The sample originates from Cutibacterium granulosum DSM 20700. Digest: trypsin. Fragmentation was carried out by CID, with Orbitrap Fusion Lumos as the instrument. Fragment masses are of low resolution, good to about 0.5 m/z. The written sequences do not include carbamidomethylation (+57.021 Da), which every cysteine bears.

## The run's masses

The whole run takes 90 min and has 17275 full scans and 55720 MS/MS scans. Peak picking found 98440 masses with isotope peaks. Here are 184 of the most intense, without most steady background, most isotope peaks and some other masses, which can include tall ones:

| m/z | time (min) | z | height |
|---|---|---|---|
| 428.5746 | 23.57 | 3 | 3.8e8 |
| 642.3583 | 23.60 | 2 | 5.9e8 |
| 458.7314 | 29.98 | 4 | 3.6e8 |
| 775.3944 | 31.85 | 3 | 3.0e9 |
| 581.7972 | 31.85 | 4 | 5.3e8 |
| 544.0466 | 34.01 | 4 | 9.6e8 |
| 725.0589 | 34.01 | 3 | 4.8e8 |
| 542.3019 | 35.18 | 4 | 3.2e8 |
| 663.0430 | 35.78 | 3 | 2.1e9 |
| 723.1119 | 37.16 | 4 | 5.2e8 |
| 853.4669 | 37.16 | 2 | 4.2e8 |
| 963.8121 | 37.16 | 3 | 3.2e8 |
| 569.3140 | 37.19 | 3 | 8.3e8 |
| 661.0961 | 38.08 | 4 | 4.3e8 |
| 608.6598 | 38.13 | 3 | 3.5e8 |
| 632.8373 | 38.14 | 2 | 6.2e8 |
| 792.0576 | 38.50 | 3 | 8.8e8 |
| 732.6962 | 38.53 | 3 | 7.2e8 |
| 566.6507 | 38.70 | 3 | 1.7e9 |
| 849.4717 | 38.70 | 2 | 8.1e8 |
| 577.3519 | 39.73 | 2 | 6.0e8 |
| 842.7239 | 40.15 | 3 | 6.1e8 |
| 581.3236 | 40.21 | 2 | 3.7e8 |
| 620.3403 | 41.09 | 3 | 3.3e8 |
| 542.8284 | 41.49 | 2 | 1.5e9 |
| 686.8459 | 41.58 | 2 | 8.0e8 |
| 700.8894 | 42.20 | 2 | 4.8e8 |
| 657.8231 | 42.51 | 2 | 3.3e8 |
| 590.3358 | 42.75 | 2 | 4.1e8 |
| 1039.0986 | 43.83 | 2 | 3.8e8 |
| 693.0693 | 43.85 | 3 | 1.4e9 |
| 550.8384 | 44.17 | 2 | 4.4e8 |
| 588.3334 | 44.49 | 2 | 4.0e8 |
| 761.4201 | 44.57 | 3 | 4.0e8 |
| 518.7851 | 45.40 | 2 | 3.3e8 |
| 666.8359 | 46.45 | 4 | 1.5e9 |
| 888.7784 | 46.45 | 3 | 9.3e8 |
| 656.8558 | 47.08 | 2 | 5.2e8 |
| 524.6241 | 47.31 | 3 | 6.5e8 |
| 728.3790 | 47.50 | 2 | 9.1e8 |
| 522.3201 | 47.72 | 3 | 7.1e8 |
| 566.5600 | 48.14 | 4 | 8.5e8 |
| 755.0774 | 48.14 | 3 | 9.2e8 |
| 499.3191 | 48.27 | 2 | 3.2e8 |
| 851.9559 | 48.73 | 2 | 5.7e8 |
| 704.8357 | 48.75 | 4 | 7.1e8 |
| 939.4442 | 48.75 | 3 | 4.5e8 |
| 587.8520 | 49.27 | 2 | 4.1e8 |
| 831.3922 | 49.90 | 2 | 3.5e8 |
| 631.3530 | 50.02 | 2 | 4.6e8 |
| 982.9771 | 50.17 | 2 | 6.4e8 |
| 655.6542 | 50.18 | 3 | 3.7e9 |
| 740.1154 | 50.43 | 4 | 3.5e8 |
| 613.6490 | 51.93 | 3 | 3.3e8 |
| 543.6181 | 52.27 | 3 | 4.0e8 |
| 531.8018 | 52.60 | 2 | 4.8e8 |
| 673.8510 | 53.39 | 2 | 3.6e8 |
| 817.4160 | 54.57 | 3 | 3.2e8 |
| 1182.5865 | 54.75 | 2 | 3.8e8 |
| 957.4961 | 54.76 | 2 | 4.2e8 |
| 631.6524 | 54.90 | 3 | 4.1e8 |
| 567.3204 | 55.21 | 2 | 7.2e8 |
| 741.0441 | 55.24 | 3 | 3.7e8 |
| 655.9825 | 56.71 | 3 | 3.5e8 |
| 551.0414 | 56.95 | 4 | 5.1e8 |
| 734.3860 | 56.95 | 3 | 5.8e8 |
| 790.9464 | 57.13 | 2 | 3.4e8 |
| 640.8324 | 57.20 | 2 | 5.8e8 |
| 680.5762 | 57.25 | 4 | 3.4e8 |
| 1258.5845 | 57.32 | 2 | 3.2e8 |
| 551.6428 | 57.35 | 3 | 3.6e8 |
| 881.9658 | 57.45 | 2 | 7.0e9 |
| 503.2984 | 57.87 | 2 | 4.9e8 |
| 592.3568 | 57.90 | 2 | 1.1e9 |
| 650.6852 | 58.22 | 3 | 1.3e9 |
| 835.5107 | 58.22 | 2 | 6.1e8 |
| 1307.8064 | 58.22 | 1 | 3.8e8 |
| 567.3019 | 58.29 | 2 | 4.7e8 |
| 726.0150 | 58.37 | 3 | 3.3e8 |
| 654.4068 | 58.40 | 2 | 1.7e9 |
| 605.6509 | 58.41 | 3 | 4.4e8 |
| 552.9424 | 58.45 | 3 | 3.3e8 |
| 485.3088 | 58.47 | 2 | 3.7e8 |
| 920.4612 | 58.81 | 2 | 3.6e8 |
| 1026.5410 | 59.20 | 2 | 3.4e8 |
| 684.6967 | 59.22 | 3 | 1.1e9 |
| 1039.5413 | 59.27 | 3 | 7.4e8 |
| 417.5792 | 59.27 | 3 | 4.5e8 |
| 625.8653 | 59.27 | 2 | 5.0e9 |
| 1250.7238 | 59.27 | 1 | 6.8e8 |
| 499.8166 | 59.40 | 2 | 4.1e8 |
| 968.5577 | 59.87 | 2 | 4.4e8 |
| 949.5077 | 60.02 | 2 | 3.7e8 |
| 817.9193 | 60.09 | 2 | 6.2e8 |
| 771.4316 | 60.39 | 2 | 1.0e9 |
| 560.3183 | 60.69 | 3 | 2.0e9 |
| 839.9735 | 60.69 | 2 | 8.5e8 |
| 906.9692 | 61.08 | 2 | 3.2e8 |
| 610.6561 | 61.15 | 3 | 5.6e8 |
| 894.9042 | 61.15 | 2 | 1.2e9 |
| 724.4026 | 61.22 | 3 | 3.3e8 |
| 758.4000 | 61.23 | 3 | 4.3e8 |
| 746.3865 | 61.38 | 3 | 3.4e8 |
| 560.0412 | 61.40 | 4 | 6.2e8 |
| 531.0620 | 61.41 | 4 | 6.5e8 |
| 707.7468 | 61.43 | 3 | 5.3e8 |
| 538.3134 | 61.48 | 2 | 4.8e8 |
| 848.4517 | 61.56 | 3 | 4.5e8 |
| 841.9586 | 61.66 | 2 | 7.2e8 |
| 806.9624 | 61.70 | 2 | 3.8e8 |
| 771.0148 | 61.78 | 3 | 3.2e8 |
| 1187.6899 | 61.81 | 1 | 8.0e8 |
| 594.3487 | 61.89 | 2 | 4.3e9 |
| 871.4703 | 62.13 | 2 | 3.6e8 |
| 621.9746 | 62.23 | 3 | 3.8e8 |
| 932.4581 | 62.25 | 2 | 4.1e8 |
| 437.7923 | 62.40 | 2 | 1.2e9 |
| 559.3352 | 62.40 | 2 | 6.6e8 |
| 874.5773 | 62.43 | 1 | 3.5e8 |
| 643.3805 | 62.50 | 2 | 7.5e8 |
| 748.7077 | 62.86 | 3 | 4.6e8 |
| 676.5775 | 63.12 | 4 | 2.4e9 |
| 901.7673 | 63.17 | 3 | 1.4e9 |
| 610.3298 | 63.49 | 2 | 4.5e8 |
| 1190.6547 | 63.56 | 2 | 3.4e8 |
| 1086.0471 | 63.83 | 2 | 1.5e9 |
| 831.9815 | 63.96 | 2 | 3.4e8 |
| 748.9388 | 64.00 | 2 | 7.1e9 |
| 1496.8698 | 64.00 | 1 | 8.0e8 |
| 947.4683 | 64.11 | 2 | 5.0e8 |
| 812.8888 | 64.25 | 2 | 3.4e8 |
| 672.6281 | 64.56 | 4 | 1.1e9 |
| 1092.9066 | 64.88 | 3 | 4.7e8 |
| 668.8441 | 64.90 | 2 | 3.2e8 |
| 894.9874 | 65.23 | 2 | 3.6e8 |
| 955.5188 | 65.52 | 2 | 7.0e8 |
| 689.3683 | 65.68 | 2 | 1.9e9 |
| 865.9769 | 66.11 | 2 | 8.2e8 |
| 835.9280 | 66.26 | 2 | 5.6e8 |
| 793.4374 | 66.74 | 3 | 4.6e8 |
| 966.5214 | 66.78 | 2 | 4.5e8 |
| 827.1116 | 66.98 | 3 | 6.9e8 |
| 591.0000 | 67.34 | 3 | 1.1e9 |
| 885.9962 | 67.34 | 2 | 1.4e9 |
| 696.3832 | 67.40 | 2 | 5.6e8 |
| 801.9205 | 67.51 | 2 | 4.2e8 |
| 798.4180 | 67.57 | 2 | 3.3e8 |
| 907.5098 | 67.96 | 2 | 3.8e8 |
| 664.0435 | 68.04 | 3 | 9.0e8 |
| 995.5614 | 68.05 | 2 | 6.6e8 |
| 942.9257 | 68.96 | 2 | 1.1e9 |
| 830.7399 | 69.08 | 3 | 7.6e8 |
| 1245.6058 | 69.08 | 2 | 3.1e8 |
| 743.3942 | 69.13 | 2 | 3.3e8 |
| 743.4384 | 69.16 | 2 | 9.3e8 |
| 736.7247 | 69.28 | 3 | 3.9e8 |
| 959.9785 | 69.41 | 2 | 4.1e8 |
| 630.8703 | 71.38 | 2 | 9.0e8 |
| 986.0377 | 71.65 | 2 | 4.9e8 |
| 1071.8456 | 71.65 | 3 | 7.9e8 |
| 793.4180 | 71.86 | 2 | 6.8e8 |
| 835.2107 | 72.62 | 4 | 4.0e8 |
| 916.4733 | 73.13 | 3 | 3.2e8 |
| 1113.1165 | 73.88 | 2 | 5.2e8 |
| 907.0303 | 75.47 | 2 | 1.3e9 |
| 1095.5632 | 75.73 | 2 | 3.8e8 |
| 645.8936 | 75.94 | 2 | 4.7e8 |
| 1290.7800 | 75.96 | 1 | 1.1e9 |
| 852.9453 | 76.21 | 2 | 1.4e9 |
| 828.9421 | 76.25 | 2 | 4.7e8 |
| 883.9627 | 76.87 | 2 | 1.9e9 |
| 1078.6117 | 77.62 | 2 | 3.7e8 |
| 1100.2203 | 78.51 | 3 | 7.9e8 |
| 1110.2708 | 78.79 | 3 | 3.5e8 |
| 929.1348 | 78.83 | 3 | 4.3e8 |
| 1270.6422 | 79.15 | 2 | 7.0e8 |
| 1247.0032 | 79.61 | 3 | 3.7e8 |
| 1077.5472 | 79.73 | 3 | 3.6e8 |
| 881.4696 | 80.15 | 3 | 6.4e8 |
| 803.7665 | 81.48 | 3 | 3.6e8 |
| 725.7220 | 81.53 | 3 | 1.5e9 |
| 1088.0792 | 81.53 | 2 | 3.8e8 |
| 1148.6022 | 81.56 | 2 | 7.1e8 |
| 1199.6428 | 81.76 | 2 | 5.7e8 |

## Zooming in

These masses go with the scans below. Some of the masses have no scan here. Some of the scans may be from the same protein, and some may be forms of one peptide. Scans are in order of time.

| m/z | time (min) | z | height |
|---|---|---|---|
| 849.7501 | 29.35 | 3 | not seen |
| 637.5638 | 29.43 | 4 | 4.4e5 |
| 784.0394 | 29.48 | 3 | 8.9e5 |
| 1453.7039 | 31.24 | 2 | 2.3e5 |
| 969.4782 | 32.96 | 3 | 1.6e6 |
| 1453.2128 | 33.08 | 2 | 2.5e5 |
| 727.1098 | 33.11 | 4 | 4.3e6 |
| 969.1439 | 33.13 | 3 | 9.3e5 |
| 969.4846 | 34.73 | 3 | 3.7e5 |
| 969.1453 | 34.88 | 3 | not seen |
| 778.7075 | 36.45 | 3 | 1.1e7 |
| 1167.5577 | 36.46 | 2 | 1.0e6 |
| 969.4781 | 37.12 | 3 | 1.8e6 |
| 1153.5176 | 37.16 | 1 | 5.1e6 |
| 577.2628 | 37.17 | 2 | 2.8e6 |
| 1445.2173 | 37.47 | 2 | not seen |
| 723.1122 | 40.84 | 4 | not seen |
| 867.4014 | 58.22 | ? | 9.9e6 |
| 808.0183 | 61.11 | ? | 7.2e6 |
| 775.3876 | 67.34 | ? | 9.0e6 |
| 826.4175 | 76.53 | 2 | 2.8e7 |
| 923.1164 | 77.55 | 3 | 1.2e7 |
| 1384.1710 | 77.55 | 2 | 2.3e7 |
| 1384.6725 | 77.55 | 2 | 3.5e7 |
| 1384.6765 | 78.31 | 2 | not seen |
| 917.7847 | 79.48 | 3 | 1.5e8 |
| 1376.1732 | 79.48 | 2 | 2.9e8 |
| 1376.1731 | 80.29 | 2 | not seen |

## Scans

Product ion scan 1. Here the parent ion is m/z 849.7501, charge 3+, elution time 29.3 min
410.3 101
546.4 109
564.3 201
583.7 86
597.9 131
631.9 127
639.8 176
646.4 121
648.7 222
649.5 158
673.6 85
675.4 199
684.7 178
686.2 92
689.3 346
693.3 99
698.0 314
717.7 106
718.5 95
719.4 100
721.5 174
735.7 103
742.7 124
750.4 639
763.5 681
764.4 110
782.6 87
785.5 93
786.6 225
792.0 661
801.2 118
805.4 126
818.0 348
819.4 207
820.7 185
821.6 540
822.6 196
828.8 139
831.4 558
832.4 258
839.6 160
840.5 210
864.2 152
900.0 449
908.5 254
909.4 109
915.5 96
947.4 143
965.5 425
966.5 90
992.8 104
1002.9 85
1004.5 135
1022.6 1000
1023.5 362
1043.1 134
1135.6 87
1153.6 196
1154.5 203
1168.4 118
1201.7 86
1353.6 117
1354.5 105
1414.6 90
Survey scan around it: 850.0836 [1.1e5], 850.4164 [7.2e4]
Top hit: GRPVHVASQDFTVMGGSAGETQSTK - 99%
Source protein: Methylmalonyl-CoA carboxyltransferase (H641_04588, U1EZ43)
Peak identities:
y11: 1022.6
b14^2+: 763.5
b15^2+: 792.0
y7: 750.4
y8: 821.6
y10: 965.5
y11 iso1: 1023.5
b13^2+: 698.0
y9: 908.5
b12^2+: 648.7
y5: 564.3
y6-18: 675.4
y8 iso1: 822.6
y12: 1153.6
b17^2+: 864.2
y11-18: 1004.5
b21^2+: 1043.1
b11^2+: 597.9
b6: 646.4
y14: 1353.6
y9 iso1: 909.4
y14 iso1: 1354.5
b20^2+: 992.8
b4: 410.3
y6: 693.3
y10 iso1: 966.5

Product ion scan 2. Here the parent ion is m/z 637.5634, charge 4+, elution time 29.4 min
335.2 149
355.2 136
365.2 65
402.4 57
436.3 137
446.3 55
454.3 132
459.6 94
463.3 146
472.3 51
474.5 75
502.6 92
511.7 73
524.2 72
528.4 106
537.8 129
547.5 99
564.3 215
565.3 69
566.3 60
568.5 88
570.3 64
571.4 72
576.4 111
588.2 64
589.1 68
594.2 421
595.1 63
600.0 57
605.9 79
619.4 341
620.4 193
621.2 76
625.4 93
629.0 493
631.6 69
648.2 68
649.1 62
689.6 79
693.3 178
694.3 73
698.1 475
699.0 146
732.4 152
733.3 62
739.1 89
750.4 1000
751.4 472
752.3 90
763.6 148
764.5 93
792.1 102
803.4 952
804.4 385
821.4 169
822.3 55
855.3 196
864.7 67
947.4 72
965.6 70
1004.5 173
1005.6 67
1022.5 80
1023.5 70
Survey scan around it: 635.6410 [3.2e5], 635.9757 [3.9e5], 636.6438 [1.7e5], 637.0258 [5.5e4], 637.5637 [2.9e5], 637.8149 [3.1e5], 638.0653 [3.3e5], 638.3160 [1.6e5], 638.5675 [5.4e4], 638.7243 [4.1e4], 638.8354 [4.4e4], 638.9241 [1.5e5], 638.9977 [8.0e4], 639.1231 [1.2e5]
Same neutral mass as scan 1, at another charge and at about the same time. The peaks in common include that scan's b14^2+, b15^2+, y5, y6, y7, y8, y10 and y11.
Top hit: GRPVHVASQDFTVMGGSAGETQSTK - 99%
Source protein: Methylmalonyl-CoA carboxyltransferase (H641_04588, U1EZ43)
Peak identities:
y7: 750.4
y8-18: 803.4
b13^2+: 698.1
y7 iso1: 751.4
b19^3+: 619.4
y5: 564.3
y6: 693.3
y11-18: 1004.5
y8: 821.4
y7-18: 732.4
y3: 335.2
b14^2+: 763.6
y4: 463.3
b15^3+: 528.4
b15^2+: 792.1
y11: 1022.5
y6 iso1: 694.3
y10-18: 947.4
y10: 965.6
y5 iso1: 565.3
y8 iso1: 822.3
y4-17: 446.3

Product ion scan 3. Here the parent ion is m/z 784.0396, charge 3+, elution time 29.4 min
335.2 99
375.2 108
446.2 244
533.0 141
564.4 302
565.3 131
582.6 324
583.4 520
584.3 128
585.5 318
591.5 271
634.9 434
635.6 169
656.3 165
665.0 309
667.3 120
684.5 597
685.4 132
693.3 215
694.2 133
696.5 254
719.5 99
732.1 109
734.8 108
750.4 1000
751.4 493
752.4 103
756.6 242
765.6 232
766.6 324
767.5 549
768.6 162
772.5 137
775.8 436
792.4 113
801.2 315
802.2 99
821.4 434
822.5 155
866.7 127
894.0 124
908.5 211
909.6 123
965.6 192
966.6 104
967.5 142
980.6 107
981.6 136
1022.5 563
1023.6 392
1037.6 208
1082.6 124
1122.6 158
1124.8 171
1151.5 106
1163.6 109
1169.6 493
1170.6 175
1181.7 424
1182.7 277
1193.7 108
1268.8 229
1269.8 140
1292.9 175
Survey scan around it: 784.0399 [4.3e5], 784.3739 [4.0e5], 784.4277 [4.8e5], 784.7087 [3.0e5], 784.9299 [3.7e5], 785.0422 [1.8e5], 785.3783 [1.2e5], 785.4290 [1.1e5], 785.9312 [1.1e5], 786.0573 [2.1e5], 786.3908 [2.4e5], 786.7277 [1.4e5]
Relative to scan 2, the neutral mass is about 197.13 Da lighter. Recurring here: scan 2's y3, y5, y7, y8, y10 and y11. Shifted by that mass, divided by the ion's charge: scan 2's b14^2+ to 665.0 (b12^2+ here).
Top hit: PVHVASQDFTVM(ox)GGSAGETQSTK - 99%
Source protein: Methylmalonyl-CoA carboxyltransferase (H641_04588, U1EZ43)
Peak identities:
y7: 750.4
b13-18^2+: 684.5
y11: 1022.5
y7 iso1: 751.4
y12: 1169.6
y13^2+: 634.9
y8: 821.4
b11: 1181.7
y11 iso1: 1023.6
b11-18^2+: 582.6
y12^2+: 585.5
b16^2+: 801.2
b12^2+: 665.0
y5: 564.4
b11 iso1: 1182.7
b11^2+ or b6: 591.5
b15-18^2+: 756.6
b15^2+: 765.6
y13: 1268.8
y6 or b13^2+: 693.3
y9: 908.5
y10: 965.6
y12 iso1: 1170.6
y8 iso1: 822.5
y13 iso1: 1269.8
b9: 981.6
y5 iso1: 565.3
b18^2+: 894.0
b10: 1082.6
y9 iso1: 909.6
y10 iso1: 966.6
b7: 719.5
y3: 335.2

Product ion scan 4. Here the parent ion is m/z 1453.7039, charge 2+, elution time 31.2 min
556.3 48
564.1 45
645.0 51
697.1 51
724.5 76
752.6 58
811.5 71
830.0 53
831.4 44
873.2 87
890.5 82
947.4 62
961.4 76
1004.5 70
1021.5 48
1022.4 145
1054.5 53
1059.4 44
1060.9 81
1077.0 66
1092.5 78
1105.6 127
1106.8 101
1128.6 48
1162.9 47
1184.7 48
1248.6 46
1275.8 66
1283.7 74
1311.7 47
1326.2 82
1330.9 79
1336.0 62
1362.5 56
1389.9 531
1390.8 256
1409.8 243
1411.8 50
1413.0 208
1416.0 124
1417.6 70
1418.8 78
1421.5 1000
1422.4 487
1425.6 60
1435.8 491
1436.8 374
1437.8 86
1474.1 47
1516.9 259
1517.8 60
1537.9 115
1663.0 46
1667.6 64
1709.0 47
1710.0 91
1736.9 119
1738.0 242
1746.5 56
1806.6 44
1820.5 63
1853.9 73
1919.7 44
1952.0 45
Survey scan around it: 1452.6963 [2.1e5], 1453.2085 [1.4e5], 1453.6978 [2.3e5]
Against scan 3, this peptide measures about 556.30 Da heavier. The peaks in common include scan 3's y11. Shifted by that mass: that scan's b7 to 1275.8 (b13 here), b9 to 1537.9 (b15 here), b11 to 1738.0 (b17 here).
Top hit: ATIGGRPVHVASQ(deam)DFTVM(ox)GGSAGETQSTK - 75%
Source protein: Methylmalonyl-CoA carboxyltransferase (H641_04588, U1EZ43), if the peptide is right
Peak identities:
y15: 1516.9
b14: 1390.8
b17: 1738.0
y11: 1022.4
b15: 1537.9
a17: 1710.0
y9-18: 890.5
a8: 724.5
y11-18: 1004.5
b13: 1275.8
y15 iso1: 1517.8
b8: 752.6
b6: 556.3
b12-18: 1128.6

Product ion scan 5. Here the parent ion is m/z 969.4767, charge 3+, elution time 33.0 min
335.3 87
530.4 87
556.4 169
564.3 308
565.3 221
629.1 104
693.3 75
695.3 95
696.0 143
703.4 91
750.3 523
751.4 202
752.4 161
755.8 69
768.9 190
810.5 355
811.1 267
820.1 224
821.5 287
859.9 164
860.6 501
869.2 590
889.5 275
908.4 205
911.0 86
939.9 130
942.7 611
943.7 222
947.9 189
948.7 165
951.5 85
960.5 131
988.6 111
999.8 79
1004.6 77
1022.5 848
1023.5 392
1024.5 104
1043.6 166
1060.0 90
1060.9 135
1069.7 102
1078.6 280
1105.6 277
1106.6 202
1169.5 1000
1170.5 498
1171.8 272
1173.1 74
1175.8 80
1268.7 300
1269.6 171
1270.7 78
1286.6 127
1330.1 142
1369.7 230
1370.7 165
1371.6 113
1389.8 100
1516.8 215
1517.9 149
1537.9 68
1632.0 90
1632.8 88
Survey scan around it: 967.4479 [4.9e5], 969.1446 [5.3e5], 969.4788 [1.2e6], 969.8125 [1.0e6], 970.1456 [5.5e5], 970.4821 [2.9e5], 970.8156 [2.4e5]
Top hit: ATIGGRPVHVASQDFTVM(ox)GGSAGETQSTK at M+1 - 80%; else ATIGGRPVHVASQ(deam)DFTVM(ox)GGSAGETQSTK - 10%
Either deamidation, or the instrument picked a heavier isotope.
Source protein: Methylmalonyl-CoA carboxyltransferase (H641_04588, U1EZ43)
Peak identities (best match):
y12: 1169.5
y11: 1022.5
b18^2+: 942.7
b17^2+: 869.2
y7: 750.3
y12 iso1: 1170.5
y11 iso1: 1023.5
b16-18^2+: 810.5
y5: 564.3
y13: 1268.7
y8: 821.5
b22^2+: 1078.6
b9: 889.5
b24^2+: 1171.8
y14: 1369.7
y15: 1516.8
y9: 908.4
y7 iso1: 751.4
b15^2+: 768.9
y13 iso1: 1269.6
b6: 556.4
y14 iso1: 1370.7
y15 iso1: 1517.9
b27^2+: 1330.1
b26^2+: 1286.6
b10: 988.6
b18^3+ or b13-18^2+: 629.1
b22-18^2+: 1069.7
b14: 1389.8
b14^2+: 695.3
y3: 335.3
b11^2+: 530.4
y23^2+: 1175.8
y11-18: 1004.6
y6: 693.3

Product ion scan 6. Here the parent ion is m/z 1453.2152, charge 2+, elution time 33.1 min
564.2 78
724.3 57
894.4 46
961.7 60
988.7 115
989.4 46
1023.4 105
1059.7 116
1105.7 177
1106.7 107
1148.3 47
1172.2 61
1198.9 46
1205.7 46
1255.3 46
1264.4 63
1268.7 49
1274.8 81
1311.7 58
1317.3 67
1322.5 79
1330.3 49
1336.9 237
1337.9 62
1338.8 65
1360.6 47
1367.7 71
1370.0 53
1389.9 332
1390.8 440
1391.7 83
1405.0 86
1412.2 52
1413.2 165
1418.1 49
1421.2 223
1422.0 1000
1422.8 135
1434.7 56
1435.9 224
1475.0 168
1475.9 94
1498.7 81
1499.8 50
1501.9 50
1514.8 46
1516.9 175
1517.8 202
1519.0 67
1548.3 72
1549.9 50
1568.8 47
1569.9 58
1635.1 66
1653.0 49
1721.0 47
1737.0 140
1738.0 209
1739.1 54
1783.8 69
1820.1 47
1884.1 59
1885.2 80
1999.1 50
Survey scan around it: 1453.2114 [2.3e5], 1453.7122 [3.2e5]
Relative to scan 3, the neutral mass is about 555.32 Da heavier. The peaks in common include that scan's y13. Moved by the same mass: scan 3's b7 to 1274.8 (b13 here), b11 to 1737.0 (b17 here).
Top hit: ATIGGRPVHVASQDFTVM(ox)GGSAGETQSTK - 90%
Source protein: Methylmalonyl-CoA carboxyltransferase (H641_04588, U1EZ43)
Peak identities:
b14: 1389.9
y15 iso1: 1517.8
y15: 1516.9
b17: 1737.0
b11: 1059.7
b10: 988.7
y15-18: 1498.7
b13: 1274.8
b18 iso1: 1885.2
b18: 1884.1
y20-18: 1999.1
y13: 1268.7
y28^2+: 1418.1

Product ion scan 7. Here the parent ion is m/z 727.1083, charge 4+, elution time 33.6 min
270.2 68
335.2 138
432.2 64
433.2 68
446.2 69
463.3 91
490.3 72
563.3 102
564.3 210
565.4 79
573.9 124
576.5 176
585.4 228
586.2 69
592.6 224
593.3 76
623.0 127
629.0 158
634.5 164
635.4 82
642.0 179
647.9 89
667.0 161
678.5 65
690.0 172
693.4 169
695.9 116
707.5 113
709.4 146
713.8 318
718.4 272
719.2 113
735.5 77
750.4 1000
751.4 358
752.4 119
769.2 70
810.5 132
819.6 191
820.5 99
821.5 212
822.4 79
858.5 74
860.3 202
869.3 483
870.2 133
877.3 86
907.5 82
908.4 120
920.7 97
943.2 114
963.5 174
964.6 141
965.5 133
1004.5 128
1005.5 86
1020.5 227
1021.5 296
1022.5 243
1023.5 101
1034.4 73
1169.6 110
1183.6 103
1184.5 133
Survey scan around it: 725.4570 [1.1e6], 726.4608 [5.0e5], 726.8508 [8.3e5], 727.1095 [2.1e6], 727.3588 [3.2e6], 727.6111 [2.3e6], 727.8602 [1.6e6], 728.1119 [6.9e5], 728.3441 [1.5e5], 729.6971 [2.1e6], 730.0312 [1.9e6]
Against scan 3, the neutral mass is about 555.31 Da heavier. Recurring here: scan 3's y5, y7, y8, y9, y10, y11, y12 and y12^2+.
Top hit: ATIGGRPVHVASQDFTVM(ox)GGSAGETQSTK - 99%
Source protein: Methylmalonyl-CoA carboxyltransferase (H641_04588, U1EZ43)
Peak identities:
y7: 750.4
b17^2+: 869.3
y7 iso1: 751.4
y11: 1022.5
y12^2+: 585.4
y8: 821.5
y5: 564.3
b16^2+: 819.6
y6: 693.4
y3: 335.2
y10: 965.5
b16-18^2+: 810.5
y11-18: 1004.5
b12^2+: 573.9
y9: 908.4
y12: 1169.6
y11 iso1: 1023.5
y4: 463.3
y8 iso1: 822.4
y5 iso1: 565.4
b8-17: 735.5
b15^2+: 769.2
y4-17: 446.2

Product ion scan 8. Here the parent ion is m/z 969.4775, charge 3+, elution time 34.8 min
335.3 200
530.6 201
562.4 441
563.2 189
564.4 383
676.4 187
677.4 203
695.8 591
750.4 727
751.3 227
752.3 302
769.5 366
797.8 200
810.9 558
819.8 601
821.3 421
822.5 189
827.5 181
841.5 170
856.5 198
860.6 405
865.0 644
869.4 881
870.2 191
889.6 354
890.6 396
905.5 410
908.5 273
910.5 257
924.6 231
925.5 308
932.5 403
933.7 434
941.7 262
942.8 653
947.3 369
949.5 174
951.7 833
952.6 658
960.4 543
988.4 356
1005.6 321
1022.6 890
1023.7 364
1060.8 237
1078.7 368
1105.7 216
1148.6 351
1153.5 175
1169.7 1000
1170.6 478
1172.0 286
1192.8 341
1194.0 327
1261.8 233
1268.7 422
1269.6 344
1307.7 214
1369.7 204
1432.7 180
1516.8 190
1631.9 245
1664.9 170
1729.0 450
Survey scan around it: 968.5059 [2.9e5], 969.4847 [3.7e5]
Compared with scan 7, the neutral mass is about 1.01 Da heavier. Shared peaks include that scan's b17^2+, y3, y5, y7, y8, y9, y11 and y12.
Top hit: ATIGGRPVHVASQ(deam)DFTVM(ox)GGSAGETQSTK - 70%; else ATIGGRPVHVASQDFTVM(ox)GGSAGETQSTK at M+1 - 20%
Either deamidation, or the instrument picked a heavier isotope.
Source protein: Methylmalonyl-CoA carboxyltransferase (H641_04588, U1EZ43)
Peak identities (best match):
y12: 1169.7
y11: 1022.6
b17^2+: 869.4
y7: 750.4
b14^2+: 695.8
y19^2+: 960.4
y12 iso1: 1170.6
y13: 1268.7
y8: 821.3
y5: 564.4
b15^2+: 769.5
y11 iso1: 1023.7
b9: 889.6
y13 iso1: 1269.6
b24^2+: 1172.0
y9: 908.5
y16: 1631.9
y18^2+: 924.6
y7 iso1: 751.3
y14: 1369.7
b11^2+: 530.6
y3: 335.3
y15: 1516.8
y8 iso1: 822.5
y6-17 or y14-18^2+: 676.4

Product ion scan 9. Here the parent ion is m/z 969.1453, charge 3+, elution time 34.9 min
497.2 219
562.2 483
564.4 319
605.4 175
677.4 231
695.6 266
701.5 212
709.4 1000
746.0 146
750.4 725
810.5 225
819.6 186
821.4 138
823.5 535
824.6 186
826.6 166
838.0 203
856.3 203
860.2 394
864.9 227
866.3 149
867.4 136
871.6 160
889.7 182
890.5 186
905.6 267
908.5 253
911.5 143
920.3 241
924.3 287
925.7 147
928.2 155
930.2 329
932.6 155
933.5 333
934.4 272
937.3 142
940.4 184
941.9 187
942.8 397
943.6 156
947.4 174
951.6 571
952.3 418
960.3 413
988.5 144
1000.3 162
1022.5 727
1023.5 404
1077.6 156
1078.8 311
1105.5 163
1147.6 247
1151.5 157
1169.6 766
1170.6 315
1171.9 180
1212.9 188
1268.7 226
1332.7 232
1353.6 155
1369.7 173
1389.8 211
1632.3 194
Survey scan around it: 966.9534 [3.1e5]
Same neutral mass as scan 6, in a different charge state, but 2 min later. Recurring here: that scan's b10, b14 and y13.
Top hit: ATIGGRPVHVASQDFTVM(ox)GGSAGETQSTK - 90%
Source protein: Methylmalonyl-CoA carboxyltransferase (H641_04588, U1EZ43)
Peak identities:
y12: 1169.6
y11: 1022.5
y7: 750.4
y11 iso1: 1023.5
b18^2+: 942.8
b17-18^2+: 860.2
b18-18^2+: 933.5
y5: 564.4
y12 iso1: 1170.6
b22^2+: 1078.8
y18^2+: 924.3
b14^2+: 695.6
y9: 908.5
y13: 1268.7
b16-18^2+: 810.5
b14: 1389.8
y9-18: 890.5
b16^2+: 819.6
b9: 889.7
b24^2+: 1171.9
y14: 1369.7
y17-18^2+ or b9-18: 871.6
y21^2+: 1077.6
b10: 988.5
y8: 821.4

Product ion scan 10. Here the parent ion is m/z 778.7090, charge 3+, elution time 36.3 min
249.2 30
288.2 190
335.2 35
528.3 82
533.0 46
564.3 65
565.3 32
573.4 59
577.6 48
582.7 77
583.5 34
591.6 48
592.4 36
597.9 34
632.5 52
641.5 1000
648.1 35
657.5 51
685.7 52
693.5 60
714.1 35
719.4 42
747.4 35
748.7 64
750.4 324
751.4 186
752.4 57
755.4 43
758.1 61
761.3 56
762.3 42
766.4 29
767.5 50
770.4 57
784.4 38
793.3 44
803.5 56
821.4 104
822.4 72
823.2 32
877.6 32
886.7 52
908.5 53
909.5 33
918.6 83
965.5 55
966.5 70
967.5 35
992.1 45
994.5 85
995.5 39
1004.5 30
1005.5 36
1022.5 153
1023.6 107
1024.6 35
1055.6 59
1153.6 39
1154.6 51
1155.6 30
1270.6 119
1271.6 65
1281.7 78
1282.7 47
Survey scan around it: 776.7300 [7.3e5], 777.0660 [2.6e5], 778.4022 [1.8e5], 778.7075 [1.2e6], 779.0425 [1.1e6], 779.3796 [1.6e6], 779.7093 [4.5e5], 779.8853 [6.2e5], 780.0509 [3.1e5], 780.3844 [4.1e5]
Compared with scan 3, the neutral mass is about 15.99 Da lighter. The peaks in common include that scan's b7, y3, y5, y7, y8, y9, y10 and y11. Shifted by that mass: scan 3's y12 to 1153.6.
Top hit: PVHVASQDFTVMGGSAGETQSTK - 99%
Source protein: Methylmalonyl-CoA carboxyltransferase (H641_04588, U1EZ43)
Peak identities:
y7: 750.4
y7 iso1: 751.4
y11: 1022.5
y11 iso1: 1023.6
y8: 821.4
y5: 564.3
y6: 693.5
b6-18: 573.4
y8-18: 803.5
y10: 965.5
y9: 908.5
b7: 719.4
y12: 1153.6
y11-17: 1005.5
y3: 335.2
y9 iso1: 909.5
y5 iso1: 565.3
y11-18: 1004.5

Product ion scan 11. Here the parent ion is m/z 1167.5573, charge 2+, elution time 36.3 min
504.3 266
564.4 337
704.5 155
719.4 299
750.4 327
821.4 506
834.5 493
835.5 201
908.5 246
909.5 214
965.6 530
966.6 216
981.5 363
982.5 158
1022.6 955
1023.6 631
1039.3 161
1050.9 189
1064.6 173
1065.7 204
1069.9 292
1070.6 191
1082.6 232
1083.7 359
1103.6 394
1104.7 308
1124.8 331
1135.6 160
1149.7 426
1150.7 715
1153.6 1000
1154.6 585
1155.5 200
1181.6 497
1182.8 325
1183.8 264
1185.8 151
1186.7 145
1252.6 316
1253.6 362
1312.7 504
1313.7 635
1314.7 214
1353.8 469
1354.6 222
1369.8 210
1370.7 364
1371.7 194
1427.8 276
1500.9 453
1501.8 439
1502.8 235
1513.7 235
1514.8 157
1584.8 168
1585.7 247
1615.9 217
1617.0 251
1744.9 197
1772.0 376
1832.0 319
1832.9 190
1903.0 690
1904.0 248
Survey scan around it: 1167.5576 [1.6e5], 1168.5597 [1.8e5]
The same neutral mass as scan 10, at another charge and at about the same time. Shared peaks include scan 10's b7, y5, y7, y8, y9, y10, y11 and y12.
Top hit: PVHVASQDFTVMGGSAGETQSTK - 99%
Source protein: Methylmalonyl-CoA carboxyltransferase (H641_04588, U1EZ43)
Peak identities:
y12: 1153.6
y11: 1022.6
y11 iso1: 1023.6
y12 iso1: 1154.6
y10: 965.6
y8: 821.4
b12: 1312.7
b11: 1181.6
b8: 834.5
y14: 1353.8
y15: 1500.9
y15 iso1: 1501.8
b9: 981.5
y5: 564.4
y7: 750.4
b11 iso1: 1182.8
y13: 1252.6
b7: 719.4
y21^2+: 1069.9
b5: 504.3
y16 iso1: 1617.0
y9: 908.5
b15: 1513.7
b10: 1082.6
y14 iso1: 1354.6
y16: 1615.9
y10 iso1: 966.6
b13: 1369.8
b10-17: 1065.7
b8 iso1: 835.5
b10-18: 1064.6
b16: 1584.8
y12-18: 1135.6
b9 iso1: 982.5
b15 iso1: 1514.8

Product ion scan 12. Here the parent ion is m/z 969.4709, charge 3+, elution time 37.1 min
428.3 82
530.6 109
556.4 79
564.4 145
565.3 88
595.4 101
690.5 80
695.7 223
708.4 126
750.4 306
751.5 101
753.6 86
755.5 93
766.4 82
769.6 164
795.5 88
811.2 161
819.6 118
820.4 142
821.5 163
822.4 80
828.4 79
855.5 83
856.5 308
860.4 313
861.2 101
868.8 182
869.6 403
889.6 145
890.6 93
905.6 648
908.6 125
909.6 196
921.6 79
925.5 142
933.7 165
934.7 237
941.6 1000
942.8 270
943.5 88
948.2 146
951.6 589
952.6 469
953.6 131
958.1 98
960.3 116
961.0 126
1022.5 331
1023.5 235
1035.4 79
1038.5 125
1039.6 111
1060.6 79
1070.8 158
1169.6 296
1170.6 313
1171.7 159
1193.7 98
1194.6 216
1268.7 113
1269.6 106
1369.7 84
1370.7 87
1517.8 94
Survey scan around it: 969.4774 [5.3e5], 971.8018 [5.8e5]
Top hit: ATIGGRPVHVASQ(deam)DFTVM(ox)GGSAGETQSTK - 25%; else ATIGGRPVHVASQDFTVM(ox)GGSAGETQ(deam)STK - 5%
Too few site-determining ions to place the modification firmly.
Source protein: Methylmalonyl-CoA carboxyltransferase (H641_04588, U1EZ43), if the peptide is right
Peak identities (best match):
b17^2+: 869.6
y11: 1022.5
y7: 750.4
y12: 1169.6
y11 iso1: 1023.5
b15^2+: 769.6
y8: 821.5
b16-18^2+: 811.2
b9: 889.6
y5: 564.4
y9: 908.6
y19^2+: 960.3
y13: 1268.7
b11^2+: 530.6
y13 iso1: 1269.6
y7 iso1: 751.5
b9 iso1: 890.6
y14 iso1: 1370.7
y14: 1369.7
y8 iso1: 822.4
b21-17^2+: 1035.4
b6: 556.4

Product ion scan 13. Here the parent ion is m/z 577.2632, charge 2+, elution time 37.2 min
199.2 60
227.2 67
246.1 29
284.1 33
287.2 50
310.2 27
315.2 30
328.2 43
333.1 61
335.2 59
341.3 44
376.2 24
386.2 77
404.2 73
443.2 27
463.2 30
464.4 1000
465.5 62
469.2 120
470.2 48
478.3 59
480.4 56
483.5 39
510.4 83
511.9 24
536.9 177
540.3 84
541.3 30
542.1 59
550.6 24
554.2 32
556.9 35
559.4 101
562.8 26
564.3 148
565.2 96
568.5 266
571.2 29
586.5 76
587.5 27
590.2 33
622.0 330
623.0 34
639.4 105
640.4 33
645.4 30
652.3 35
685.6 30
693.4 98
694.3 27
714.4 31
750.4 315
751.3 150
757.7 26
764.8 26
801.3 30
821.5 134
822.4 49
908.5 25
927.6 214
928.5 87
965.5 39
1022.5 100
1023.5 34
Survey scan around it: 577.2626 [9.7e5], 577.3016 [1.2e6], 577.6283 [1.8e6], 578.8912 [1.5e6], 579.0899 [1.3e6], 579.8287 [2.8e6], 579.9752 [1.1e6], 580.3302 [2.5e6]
Against scan 11, the neutral mass is about 1180.59 Da lighter. The peaks in common include that scan's y5, y7, y8, y9, y10 and y11. Moved by the same mass: scan 11's b15 to 333.1 (b4 here), b16 to 404.2 (b5 here).
Top hit: MGGSAGETQSTK - 99%
Source protein: Methylmalonyl-CoA carboxyltransferase (H641_04588, U1EZ43)
Peak identities:
y7: 750.4
prec-18^2+: 568.5
y7 iso1: 751.3
y5: 564.3
y8: 821.5
y11: 1022.5
y6: 693.4
b5-18: 386.2
b5: 404.2
b4: 333.1
y3: 335.2
y8 iso1: 822.4
y10: 965.5
y11 iso1: 1023.5
b7: 590.2
y4: 463.2
b4-18: 315.2
b9-18: 801.3
b3: 246.1
b6-18: 443.2
y6 iso1: 694.3
y9: 908.5
a5: 376.2

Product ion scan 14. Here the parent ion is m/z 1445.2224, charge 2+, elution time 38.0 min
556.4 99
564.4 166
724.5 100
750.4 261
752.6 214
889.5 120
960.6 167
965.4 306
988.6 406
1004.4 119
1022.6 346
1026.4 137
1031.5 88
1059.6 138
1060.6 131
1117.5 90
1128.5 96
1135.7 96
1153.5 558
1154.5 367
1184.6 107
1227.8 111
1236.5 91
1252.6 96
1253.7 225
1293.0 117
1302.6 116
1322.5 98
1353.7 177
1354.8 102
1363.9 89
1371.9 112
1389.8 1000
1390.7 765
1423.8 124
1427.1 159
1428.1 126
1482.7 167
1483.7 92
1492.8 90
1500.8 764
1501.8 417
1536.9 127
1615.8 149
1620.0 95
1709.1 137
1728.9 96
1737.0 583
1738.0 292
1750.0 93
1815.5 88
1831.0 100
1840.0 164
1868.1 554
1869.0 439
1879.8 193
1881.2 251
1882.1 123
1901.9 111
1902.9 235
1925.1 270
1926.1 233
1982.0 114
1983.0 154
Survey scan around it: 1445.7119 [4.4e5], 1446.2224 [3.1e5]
Relative to scan 7, the neutral mass is about 15.97 Da lighter. The peaks in common include that scan's y5, y7, y10 and y11. Moved by the same mass: that scan's y12 to 1153.5.
Top hit: ATIGGRPVHVASQDFTVMGGSAGETQSTK - 90%
Source protein: Methylmalonyl-CoA carboxyltransferase (H641_04588, U1EZ43)
Peak identities:
b14: 1389.8
b14 iso1: 1390.7
y15: 1500.8
b17: 1737.0
y12: 1153.5
b18: 1868.1
b18 iso1: 1869.0
y15 iso1: 1501.8
b10: 988.6
y12 iso1: 1154.5
y11: 1022.6
y10: 965.4
b17 iso1: 1738.0
b19: 1925.1
y7: 750.4
b19 iso1: 1926.1
b8: 752.6
y14: 1353.7
y15-18: 1482.7
a10: 960.6
y5: 564.4
a18: 1840.0
y20-18: 1983.0
y16: 1615.8
b11: 1059.6
b15: 1536.9
b9: 889.5
y26^2+: 1302.6
b20: 1982.0
b14-18: 1371.9
y19: 1901.9
y14 iso1: 1354.8
a8: 724.5
y18: 1831.0
b6: 556.4
y13: 1252.6
b16-18: 1620.0

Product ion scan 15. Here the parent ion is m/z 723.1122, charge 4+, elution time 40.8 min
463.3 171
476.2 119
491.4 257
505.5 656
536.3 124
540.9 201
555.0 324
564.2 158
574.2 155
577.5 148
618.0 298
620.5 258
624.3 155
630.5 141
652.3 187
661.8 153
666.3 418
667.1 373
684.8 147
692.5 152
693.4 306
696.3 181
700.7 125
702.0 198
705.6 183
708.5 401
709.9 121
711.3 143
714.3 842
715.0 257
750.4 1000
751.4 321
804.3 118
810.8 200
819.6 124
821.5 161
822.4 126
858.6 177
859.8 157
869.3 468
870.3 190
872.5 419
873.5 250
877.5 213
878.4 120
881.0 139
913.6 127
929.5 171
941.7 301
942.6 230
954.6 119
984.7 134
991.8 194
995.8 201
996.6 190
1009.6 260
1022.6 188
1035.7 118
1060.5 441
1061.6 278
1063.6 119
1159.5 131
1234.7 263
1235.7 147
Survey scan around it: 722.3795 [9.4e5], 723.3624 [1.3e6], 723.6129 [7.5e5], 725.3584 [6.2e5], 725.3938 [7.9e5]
The same neutral mass as scan 14, at another charge, but 3 min later. The peaks in common include scan 14's y5, y7 and y11.
Top hit: ATIGGRPVHVASQDFTVMGGSAGETQSTK - 90%
Source protein: Methylmalonyl-CoA carboxyltransferase (H641_04588, U1EZ43)
Peak identities:
y7: 750.4
b22^3+: 714.3
b17^2+: 869.3
y17^2+: 872.5
y7 iso1: 751.4
y6: 693.4
b20^2+: 991.8
y11: 1022.6
y4: 463.3
y8: 821.5
y5: 564.2
y12^2+: 577.5
b16^2+: 819.6

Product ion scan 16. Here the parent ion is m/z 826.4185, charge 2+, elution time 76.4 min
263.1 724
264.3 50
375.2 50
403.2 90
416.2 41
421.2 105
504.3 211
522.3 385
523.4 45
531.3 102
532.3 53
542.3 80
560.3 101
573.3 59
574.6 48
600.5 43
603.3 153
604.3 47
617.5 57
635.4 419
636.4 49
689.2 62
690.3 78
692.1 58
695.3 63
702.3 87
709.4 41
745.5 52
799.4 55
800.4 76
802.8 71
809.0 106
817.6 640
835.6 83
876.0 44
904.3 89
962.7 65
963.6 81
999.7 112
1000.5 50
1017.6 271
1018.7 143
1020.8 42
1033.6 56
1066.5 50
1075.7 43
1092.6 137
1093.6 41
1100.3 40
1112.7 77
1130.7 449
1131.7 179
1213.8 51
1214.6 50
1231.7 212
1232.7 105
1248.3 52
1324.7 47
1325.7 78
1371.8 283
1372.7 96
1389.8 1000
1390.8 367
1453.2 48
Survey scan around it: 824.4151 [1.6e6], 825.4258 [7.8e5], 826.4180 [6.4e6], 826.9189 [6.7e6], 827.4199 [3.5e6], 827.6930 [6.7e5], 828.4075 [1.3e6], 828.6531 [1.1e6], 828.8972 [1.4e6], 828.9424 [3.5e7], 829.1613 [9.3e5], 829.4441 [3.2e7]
Top hit: VVETMEQSLLTGTPF - 99%
Source protein: Methylmalonyl-CoA carboxyltransferase (H641_04588, U1EZ43)
Peak identities:
b13: 1389.8
y2: 263.1
prec-18^2+: 817.6
b10: 1130.7
y6: 635.4
y5: 522.3
b13 iso1: 1390.8
b13-18: 1371.8
b9: 1017.6
b11: 1231.7
y5-18: 504.3
b10 iso1: 1131.7
b9 iso1: 1018.7
y10: 1092.6
b9-18: 999.7
y4: 421.2
b11 iso1: 1232.7
b5: 560.3
y4-18: 403.2
b8: 904.3
y8: 835.6
y9: 963.6
b5-18: 542.3
b10-18: 1112.7
b7-17: 800.4
b6: 689.2
y6-18: 617.5
b7-18: 799.4
b11-18: 1213.8
y6 iso1: 636.4
y12: 1324.7
y5 iso1: 523.4
y10-17: 1075.7
y10 iso1: 1093.6

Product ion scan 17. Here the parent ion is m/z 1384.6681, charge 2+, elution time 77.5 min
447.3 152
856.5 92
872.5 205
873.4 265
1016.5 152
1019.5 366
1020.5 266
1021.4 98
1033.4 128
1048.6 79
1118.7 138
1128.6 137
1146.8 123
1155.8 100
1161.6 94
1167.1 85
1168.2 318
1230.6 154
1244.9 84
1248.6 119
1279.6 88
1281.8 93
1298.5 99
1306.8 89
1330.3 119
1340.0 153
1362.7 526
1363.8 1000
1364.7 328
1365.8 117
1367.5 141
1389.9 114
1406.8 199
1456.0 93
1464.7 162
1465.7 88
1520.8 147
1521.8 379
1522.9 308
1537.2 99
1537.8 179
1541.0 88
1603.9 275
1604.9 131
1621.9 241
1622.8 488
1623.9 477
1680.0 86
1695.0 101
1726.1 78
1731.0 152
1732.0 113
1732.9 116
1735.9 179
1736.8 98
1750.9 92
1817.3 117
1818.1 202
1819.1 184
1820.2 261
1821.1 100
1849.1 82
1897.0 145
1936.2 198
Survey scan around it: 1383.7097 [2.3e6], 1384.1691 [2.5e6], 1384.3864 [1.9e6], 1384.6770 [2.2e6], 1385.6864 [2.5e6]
Top hit: unidentified

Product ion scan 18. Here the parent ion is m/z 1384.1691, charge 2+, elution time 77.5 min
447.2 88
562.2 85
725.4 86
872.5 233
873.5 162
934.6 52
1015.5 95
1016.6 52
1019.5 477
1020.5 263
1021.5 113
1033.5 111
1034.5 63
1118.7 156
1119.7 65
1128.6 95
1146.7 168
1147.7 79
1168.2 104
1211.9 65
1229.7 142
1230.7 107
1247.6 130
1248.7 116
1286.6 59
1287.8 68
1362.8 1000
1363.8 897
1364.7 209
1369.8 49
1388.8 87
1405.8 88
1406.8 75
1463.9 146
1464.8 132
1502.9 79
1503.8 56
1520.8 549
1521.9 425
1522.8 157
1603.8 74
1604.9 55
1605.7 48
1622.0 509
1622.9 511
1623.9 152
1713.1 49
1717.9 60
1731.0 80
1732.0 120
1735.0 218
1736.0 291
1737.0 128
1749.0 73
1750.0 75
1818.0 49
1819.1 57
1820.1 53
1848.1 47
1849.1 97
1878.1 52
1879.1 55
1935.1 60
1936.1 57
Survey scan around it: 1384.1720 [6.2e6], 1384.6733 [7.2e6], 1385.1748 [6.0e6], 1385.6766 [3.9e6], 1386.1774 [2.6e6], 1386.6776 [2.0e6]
Top hit: VVETM(ox)EQSLLTGTPFVFFYDSGGAR - 99%
Source protein: Methylmalonyl-CoA carboxyltransferase (H641_04588, U1EZ43)
Peak identities:
y12: 1362.8
y12 iso1: 1363.8
y14: 1520.8
y15 iso1: 1622.9
y15: 1622.0
y9: 1019.5
y14 iso1: 1521.9
y16 iso1: 1736.0
y9 iso1: 1020.5
y8: 872.5
y16: 1735.0
b10: 1146.7
y8 iso1: 873.5
y10 or a10: 1118.7
y13: 1463.9
b11-18: 1229.7
y13 iso1: 1464.8
b11 or y11-18: 1247.6
b16-17: 1732.0
b9: 1033.5
b9-18: 1015.5
b10-18: 1128.6
y5: 447.2
b13: 1405.8
b13-17: 1388.8
y7: 725.4
y6: 562.2
b16-18: 1731.0
b14: 1502.9
b10 iso1: 1147.7
b13 iso1: 1406.8
b16 iso1: 1750.0
y15-18: 1603.8
b16: 1749.0
b12-17: 1287.8
y22-18^2+: 1211.9
b9 iso1: 1034.5
y18: 1935.1
y16-17: 1717.9
b12-18: 1286.6
y18 iso1: 1936.1
b17-18: 1878.1
y17: 1848.1

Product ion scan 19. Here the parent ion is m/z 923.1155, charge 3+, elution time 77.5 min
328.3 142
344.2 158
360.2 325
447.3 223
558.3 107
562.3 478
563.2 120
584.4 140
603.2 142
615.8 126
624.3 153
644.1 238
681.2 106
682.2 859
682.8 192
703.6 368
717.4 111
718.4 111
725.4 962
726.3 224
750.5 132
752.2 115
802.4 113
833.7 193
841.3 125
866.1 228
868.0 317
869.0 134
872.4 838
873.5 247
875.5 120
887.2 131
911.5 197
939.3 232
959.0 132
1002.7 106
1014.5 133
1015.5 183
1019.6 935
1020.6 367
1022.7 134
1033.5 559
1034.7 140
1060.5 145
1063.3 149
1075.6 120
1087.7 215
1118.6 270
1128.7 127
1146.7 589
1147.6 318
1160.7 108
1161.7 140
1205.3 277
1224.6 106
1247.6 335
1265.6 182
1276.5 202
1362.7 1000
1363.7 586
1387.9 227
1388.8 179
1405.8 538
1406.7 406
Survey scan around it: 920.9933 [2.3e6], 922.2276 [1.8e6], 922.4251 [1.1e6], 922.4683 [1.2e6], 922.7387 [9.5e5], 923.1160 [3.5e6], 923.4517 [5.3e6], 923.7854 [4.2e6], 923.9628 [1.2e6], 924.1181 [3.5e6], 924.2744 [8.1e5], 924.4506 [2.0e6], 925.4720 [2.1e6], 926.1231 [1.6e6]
The same neutral mass as scan 18, in a different charge state and at about the same time. Shared peaks include scan 18's b10, b13, y5, y6, y7, y8, y9 and y12.
Top hit: VVETM(ox)EQSLLTGTPFVFFYDSGGAR - 99%
Source protein: Methylmalonyl-CoA carboxyltransferase (H641_04588, U1EZ43)
Peak identities:
y12: 1362.7
y7: 725.4
y9: 1019.6
y12^2+: 682.2
y8: 872.4
b10: 1146.7
y12 iso1: 1363.7
b9: 1033.5
b13: 1405.8
y6: 562.3
b13 iso1: 1406.7
b13^2+: 703.6
y9 iso1: 1020.6
b11: 1247.6
y4: 360.2
b10 iso1: 1147.6
y16^2+: 868.0
y10: 1118.6
y8 iso1: 873.5
b12-18^2+: 644.1
b16-18^2+: 866.1
y7 iso1: 726.3
y5: 447.3
y20-18^2+: 1087.7
b9-18: 1015.5
y11: 1265.6
b3: 328.3
y18-18^2+: 959.0
b10-18: 1128.7
y6 iso1: 563.2
b14^2+ or y14-18^2+: 752.2
b5-18: 558.3

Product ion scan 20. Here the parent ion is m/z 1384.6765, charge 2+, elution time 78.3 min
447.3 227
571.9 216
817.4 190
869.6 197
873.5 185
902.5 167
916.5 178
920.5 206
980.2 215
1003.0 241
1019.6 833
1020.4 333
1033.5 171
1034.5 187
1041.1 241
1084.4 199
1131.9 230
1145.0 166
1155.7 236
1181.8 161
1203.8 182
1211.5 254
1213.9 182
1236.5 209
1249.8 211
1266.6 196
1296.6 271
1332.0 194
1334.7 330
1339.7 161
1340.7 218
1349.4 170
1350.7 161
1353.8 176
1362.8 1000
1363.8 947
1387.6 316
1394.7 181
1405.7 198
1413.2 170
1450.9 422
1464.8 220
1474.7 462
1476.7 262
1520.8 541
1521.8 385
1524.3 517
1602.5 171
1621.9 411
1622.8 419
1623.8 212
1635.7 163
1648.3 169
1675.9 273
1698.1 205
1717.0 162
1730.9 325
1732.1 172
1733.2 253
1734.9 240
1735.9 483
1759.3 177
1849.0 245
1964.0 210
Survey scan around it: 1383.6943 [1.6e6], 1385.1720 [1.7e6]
Top hit: VVETM(ox)EQSLLTGTPFVFFYDSGGAR at M+1 - 90%
Source protein: Methylmalonyl-CoA carboxyltransferase (H641_04588, U1EZ43)
Peak identities:
y12: 1362.8
y12 iso1: 1363.8
y9: 1019.6
y14: 1520.8
y15 iso1: 1622.8
y15: 1621.9
y14 iso1: 1521.8
y9 iso1: 1020.4
y24^2+: 1334.7
b16-18: 1730.9
y16: 1734.9
y5: 447.3
b8: 920.5
b13: 1405.7
b9: 1033.5
b8-18: 902.5
y16-18: 1717.0

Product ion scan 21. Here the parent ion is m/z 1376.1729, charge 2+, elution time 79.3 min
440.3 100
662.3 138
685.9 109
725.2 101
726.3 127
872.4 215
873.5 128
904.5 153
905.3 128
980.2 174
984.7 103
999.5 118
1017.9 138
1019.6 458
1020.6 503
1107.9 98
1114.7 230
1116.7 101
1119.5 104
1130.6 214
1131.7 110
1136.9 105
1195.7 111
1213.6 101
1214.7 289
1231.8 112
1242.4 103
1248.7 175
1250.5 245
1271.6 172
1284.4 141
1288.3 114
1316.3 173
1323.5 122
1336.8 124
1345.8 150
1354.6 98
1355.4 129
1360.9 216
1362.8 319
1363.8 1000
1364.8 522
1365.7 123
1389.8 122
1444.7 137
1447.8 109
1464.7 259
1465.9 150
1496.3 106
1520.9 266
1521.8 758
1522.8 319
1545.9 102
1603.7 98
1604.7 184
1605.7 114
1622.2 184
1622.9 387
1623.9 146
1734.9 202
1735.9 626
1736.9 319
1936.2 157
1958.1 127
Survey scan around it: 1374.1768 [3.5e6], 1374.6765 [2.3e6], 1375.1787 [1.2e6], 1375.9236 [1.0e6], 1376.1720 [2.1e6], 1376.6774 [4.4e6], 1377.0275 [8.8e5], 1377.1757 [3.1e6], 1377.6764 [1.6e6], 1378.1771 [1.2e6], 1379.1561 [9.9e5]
Compared with scan 18, the neutral mass is about 15.99 Da lighter. The peaks in common include scan 18's y7, y8, y9, y12, y14 and y16. Shifted by that mass: that scan's b10 to 1130.6, b13 to 1389.8.
Top hit: VVETMEQSLLTGTPFVFFYDSGGAR - 90%
Source protein: Methylmalonyl-CoA carboxyltransferase (H641_04588, U1EZ43)
Peak identities:
y9: 1019.6
y12: 1362.8
b11-17: 1214.7
y14: 1520.9
y8: 872.4
b10: 1130.6
y16: 1734.9
y11-17: 1248.7
b12-17: 1271.6
b8: 904.5
y8 iso1: 873.5
b13: 1389.8
b9-18: 999.5
b11: 1231.8
b10 iso1: 1131.7
b11-18: 1213.6
y7: 725.2

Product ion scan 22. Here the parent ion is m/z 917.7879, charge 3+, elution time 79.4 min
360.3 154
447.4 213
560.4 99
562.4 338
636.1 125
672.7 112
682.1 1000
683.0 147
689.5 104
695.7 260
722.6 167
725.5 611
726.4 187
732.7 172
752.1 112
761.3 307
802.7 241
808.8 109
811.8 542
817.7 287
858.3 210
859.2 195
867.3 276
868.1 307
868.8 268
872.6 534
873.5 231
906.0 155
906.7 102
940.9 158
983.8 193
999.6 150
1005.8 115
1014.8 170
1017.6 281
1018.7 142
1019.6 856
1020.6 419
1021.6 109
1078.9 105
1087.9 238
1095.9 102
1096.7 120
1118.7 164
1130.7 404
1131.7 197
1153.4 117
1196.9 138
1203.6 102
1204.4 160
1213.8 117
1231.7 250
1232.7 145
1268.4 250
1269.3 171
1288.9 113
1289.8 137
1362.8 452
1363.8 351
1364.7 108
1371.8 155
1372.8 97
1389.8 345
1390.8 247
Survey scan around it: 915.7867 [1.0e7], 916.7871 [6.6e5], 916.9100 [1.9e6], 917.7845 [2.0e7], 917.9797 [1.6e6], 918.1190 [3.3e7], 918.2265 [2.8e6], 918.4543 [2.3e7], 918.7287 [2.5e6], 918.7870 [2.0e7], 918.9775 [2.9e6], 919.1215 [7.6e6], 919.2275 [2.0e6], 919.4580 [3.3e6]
Same neutral mass as scan 21, at another charge and at about the same time. Shared peaks include scan 21's b10, b11, b13, y7, y8, y9 and y12.
Top hit: VVETMEQSLLTGTPFVFFYDSGGAR - 99%
Source protein: Methylmalonyl-CoA carboxyltransferase (H641_04588, U1EZ43)
Peak identities:
y12^2+: 682.1
y9: 1019.6
y7: 725.5
y15^2+: 811.8
y8: 872.6
y12: 1362.8
y9 iso1: 1020.6
b10: 1130.7
y12 iso1: 1363.8
b13: 1389.8
y6: 562.4
y14^2+: 761.3
y16^2+: 868.1
b15^2+: 817.7
b9: 1017.6
b16^2+: 867.3
b13^2+: 695.7
b11: 1231.7
y23-18^2+: 1268.4
b13 iso1: 1390.8
y8 iso1: 873.5
y5: 447.4
b16-18^2+: 858.3
b10 iso1: 1131.7
y7 iso1: 726.4
y13^2+: 732.7
y10: 1118.7
b17^2+: 940.9
b13-18: 1371.8
y4: 360.3
b9-18: 999.6
b11 iso1: 1232.7
b9 iso1: 1018.7
b21^2+: 1196.9
b12-18^2+: 636.1
y20^2+: 1096.7
b11-18: 1213.8
b20^2+ or y21-18^2+: 1153.4
y14-18^2+: 752.1
b6: 689.5
b19^2+: 1095.9
b5: 560.4
b13-18 iso1: 1372.8

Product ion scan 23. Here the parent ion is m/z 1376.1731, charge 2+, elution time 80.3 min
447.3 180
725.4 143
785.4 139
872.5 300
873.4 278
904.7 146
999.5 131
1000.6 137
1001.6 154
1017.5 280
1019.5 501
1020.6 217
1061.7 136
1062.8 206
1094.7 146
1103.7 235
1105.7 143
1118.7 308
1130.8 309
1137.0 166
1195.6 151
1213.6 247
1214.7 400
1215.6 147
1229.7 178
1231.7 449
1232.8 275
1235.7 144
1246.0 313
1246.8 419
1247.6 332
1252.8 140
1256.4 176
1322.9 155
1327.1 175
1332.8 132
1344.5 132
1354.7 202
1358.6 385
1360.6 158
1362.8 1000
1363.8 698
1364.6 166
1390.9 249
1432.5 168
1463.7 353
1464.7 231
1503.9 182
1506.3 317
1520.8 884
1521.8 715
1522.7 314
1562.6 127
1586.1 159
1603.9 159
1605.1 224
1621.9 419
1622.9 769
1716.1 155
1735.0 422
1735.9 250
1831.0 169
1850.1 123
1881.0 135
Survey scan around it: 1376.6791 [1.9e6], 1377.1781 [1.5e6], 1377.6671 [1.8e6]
The same precursor as scan 21. The peaks in common include that scan's b10, b11, y7, y8, y9, y12, y14 and y16.
Top hit: VVETMEQSLLTGTPFVFFYDSGGAR - 99%
Source protein: Methylmalonyl-CoA carboxyltransferase (H641_04588, U1EZ43)
Peak identities:
y12: 1362.8
y14: 1520.8
y14 iso1: 1521.8
y12 iso1: 1363.8
y9: 1019.5
b11: 1231.7
y16: 1735.0
y15: 1621.9
b11-17: 1214.7
y13: 1463.7
b10: 1130.8
y10: 1118.7
y8: 872.5
b9: 1017.5
b11 iso1: 1232.8
y16 iso1: 1735.9
b11-18: 1213.6
y13 iso1: 1464.7
y9 iso1: 1020.6
y5: 447.3
y24^2+: 1327.1
y17-17: 1831.0
y15-18: 1603.9
y9-18: 1001.6
b11-17 iso1: 1215.6
y7: 725.4
b9-17: 1000.6
b9-18: 999.5

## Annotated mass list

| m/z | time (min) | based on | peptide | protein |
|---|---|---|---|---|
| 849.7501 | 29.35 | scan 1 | GRPVHVASQDFTVMGGSAGETQSTK | Methylmalonyl-CoA carboxyltransferase (U1EZ43) |
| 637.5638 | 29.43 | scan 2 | GRPVHVASQDFTVMGGSAGETQSTK | Methylmalonyl-CoA carboxyltransferase (U1EZ43) |
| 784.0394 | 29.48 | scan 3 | PVHVASQDFTVM(ox)GGSAGETQSTK | Methylmalonyl-CoA carboxyltransferase (U1EZ43) |
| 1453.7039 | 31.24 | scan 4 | ATIGGRPVHVASQ(deam)DFTVM(ox)GGSAGETQSTK (uncertain) | Methylmalonyl-CoA carboxyltransferase (U1EZ43), if the peptide is right |
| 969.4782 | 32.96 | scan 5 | ATIGGRPVHVASQDFTVM(ox)GGSAGETQSTK at M+1 (uncertain) | Methylmalonyl-CoA carboxyltransferase (U1EZ43) |
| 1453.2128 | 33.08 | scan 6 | ATIGGRPVHVASQDFTVM(ox)GGSAGETQSTK | Methylmalonyl-CoA carboxyltransferase (U1EZ43) |
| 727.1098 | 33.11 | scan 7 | ATIGGRPVHVASQDFTVM(ox)GGSAGETQSTK | Methylmalonyl-CoA carboxyltransferase (U1EZ43) |
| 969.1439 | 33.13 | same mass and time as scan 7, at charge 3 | ATIGGRPVHVASQDFTVM(ox)GGSAGETQSTK | Methylmalonyl-CoA carboxyltransferase (U1EZ43) |
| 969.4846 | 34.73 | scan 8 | ATIGGRPVHVASQ(deam)DFTVM(ox)GGSAGETQSTK (uncertain) | Methylmalonyl-CoA carboxyltransferase (U1EZ43) |
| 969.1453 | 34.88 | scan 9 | ATIGGRPVHVASQDFTVM(ox)GGSAGETQSTK | Methylmalonyl-CoA carboxyltransferase (U1EZ43) |
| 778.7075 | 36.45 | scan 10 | PVHVASQDFTVMGGSAGETQSTK | Methylmalonyl-CoA carboxyltransferase (U1EZ43) |
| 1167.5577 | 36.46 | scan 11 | PVHVASQDFTVMGGSAGETQSTK | Methylmalonyl-CoA carboxyltransferase (U1EZ43) |
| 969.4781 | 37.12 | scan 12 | ATIGGRPVHVASQ(deam)DFTVM(ox)GGSAGETQSTK (only a guess) | Methylmalonyl-CoA carboxyltransferase (U1EZ43), if the peptide is right |
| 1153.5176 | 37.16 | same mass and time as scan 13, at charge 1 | MGGSAGETQSTK | Methylmalonyl-CoA carboxyltransferase (U1EZ43) |
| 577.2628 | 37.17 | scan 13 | MGGSAGETQSTK | Methylmalonyl-CoA carboxyltransferase (U1EZ43) |
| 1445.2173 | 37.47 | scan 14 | ATIGGRPVHVASQDFTVMGGSAGETQSTK | Methylmalonyl-CoA carboxyltransferase (U1EZ43) |
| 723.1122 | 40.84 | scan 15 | ATIGGRPVHVASQDFTVMGGSAGETQSTK | Methylmalonyl-CoA carboxyltransferase (U1EZ43) |
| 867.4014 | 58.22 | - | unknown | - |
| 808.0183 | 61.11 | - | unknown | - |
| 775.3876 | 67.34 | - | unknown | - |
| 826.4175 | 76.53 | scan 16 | VVETMEQSLLTGTPF | Methylmalonyl-CoA carboxyltransferase (U1EZ43) |
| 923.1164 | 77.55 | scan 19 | VVETM(ox)EQSLLTGTPFVFFYDSGGAR | Methylmalonyl-CoA carboxyltransferase (U1EZ43) |
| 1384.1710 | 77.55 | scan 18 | VVETM(ox)EQSLLTGTPFVFFYDSGGAR | Methylmalonyl-CoA carboxyltransferase (U1EZ43) |
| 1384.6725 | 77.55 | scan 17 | unknown | - |
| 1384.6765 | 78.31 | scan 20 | VVETM(ox)EQSLLTGTPFVFFYDSGGAR at M+1 | Methylmalonyl-CoA carboxyltransferase (U1EZ43) |
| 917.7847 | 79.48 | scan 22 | VVETMEQSLLTGTPFVFFYDSGGAR | Methylmalonyl-CoA carboxyltransferase (U1EZ43) |
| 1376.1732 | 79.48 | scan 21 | VVETMEQSLLTGTPFVFFYDSGGAR | Methylmalonyl-CoA carboxyltransferase (U1EZ43) |
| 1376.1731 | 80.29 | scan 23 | VVETMEQSLLTGTPFVFFYDSGGAR | Methylmalonyl-CoA carboxyltransferase (U1EZ43) |

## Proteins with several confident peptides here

- Scans 1, 2, 3, 5, 6, 7, 8, 9, 10, 11, 13, 14, 15, 16, 18, 19, 20, 21, 22 and 23: 6 peptides of Methylmalonyl-CoA carboxyltransferase (H641_04588, U1EZ43). These scans cover residues 91-144 of its 524 residues. Scans 4 and 12 may belong here too.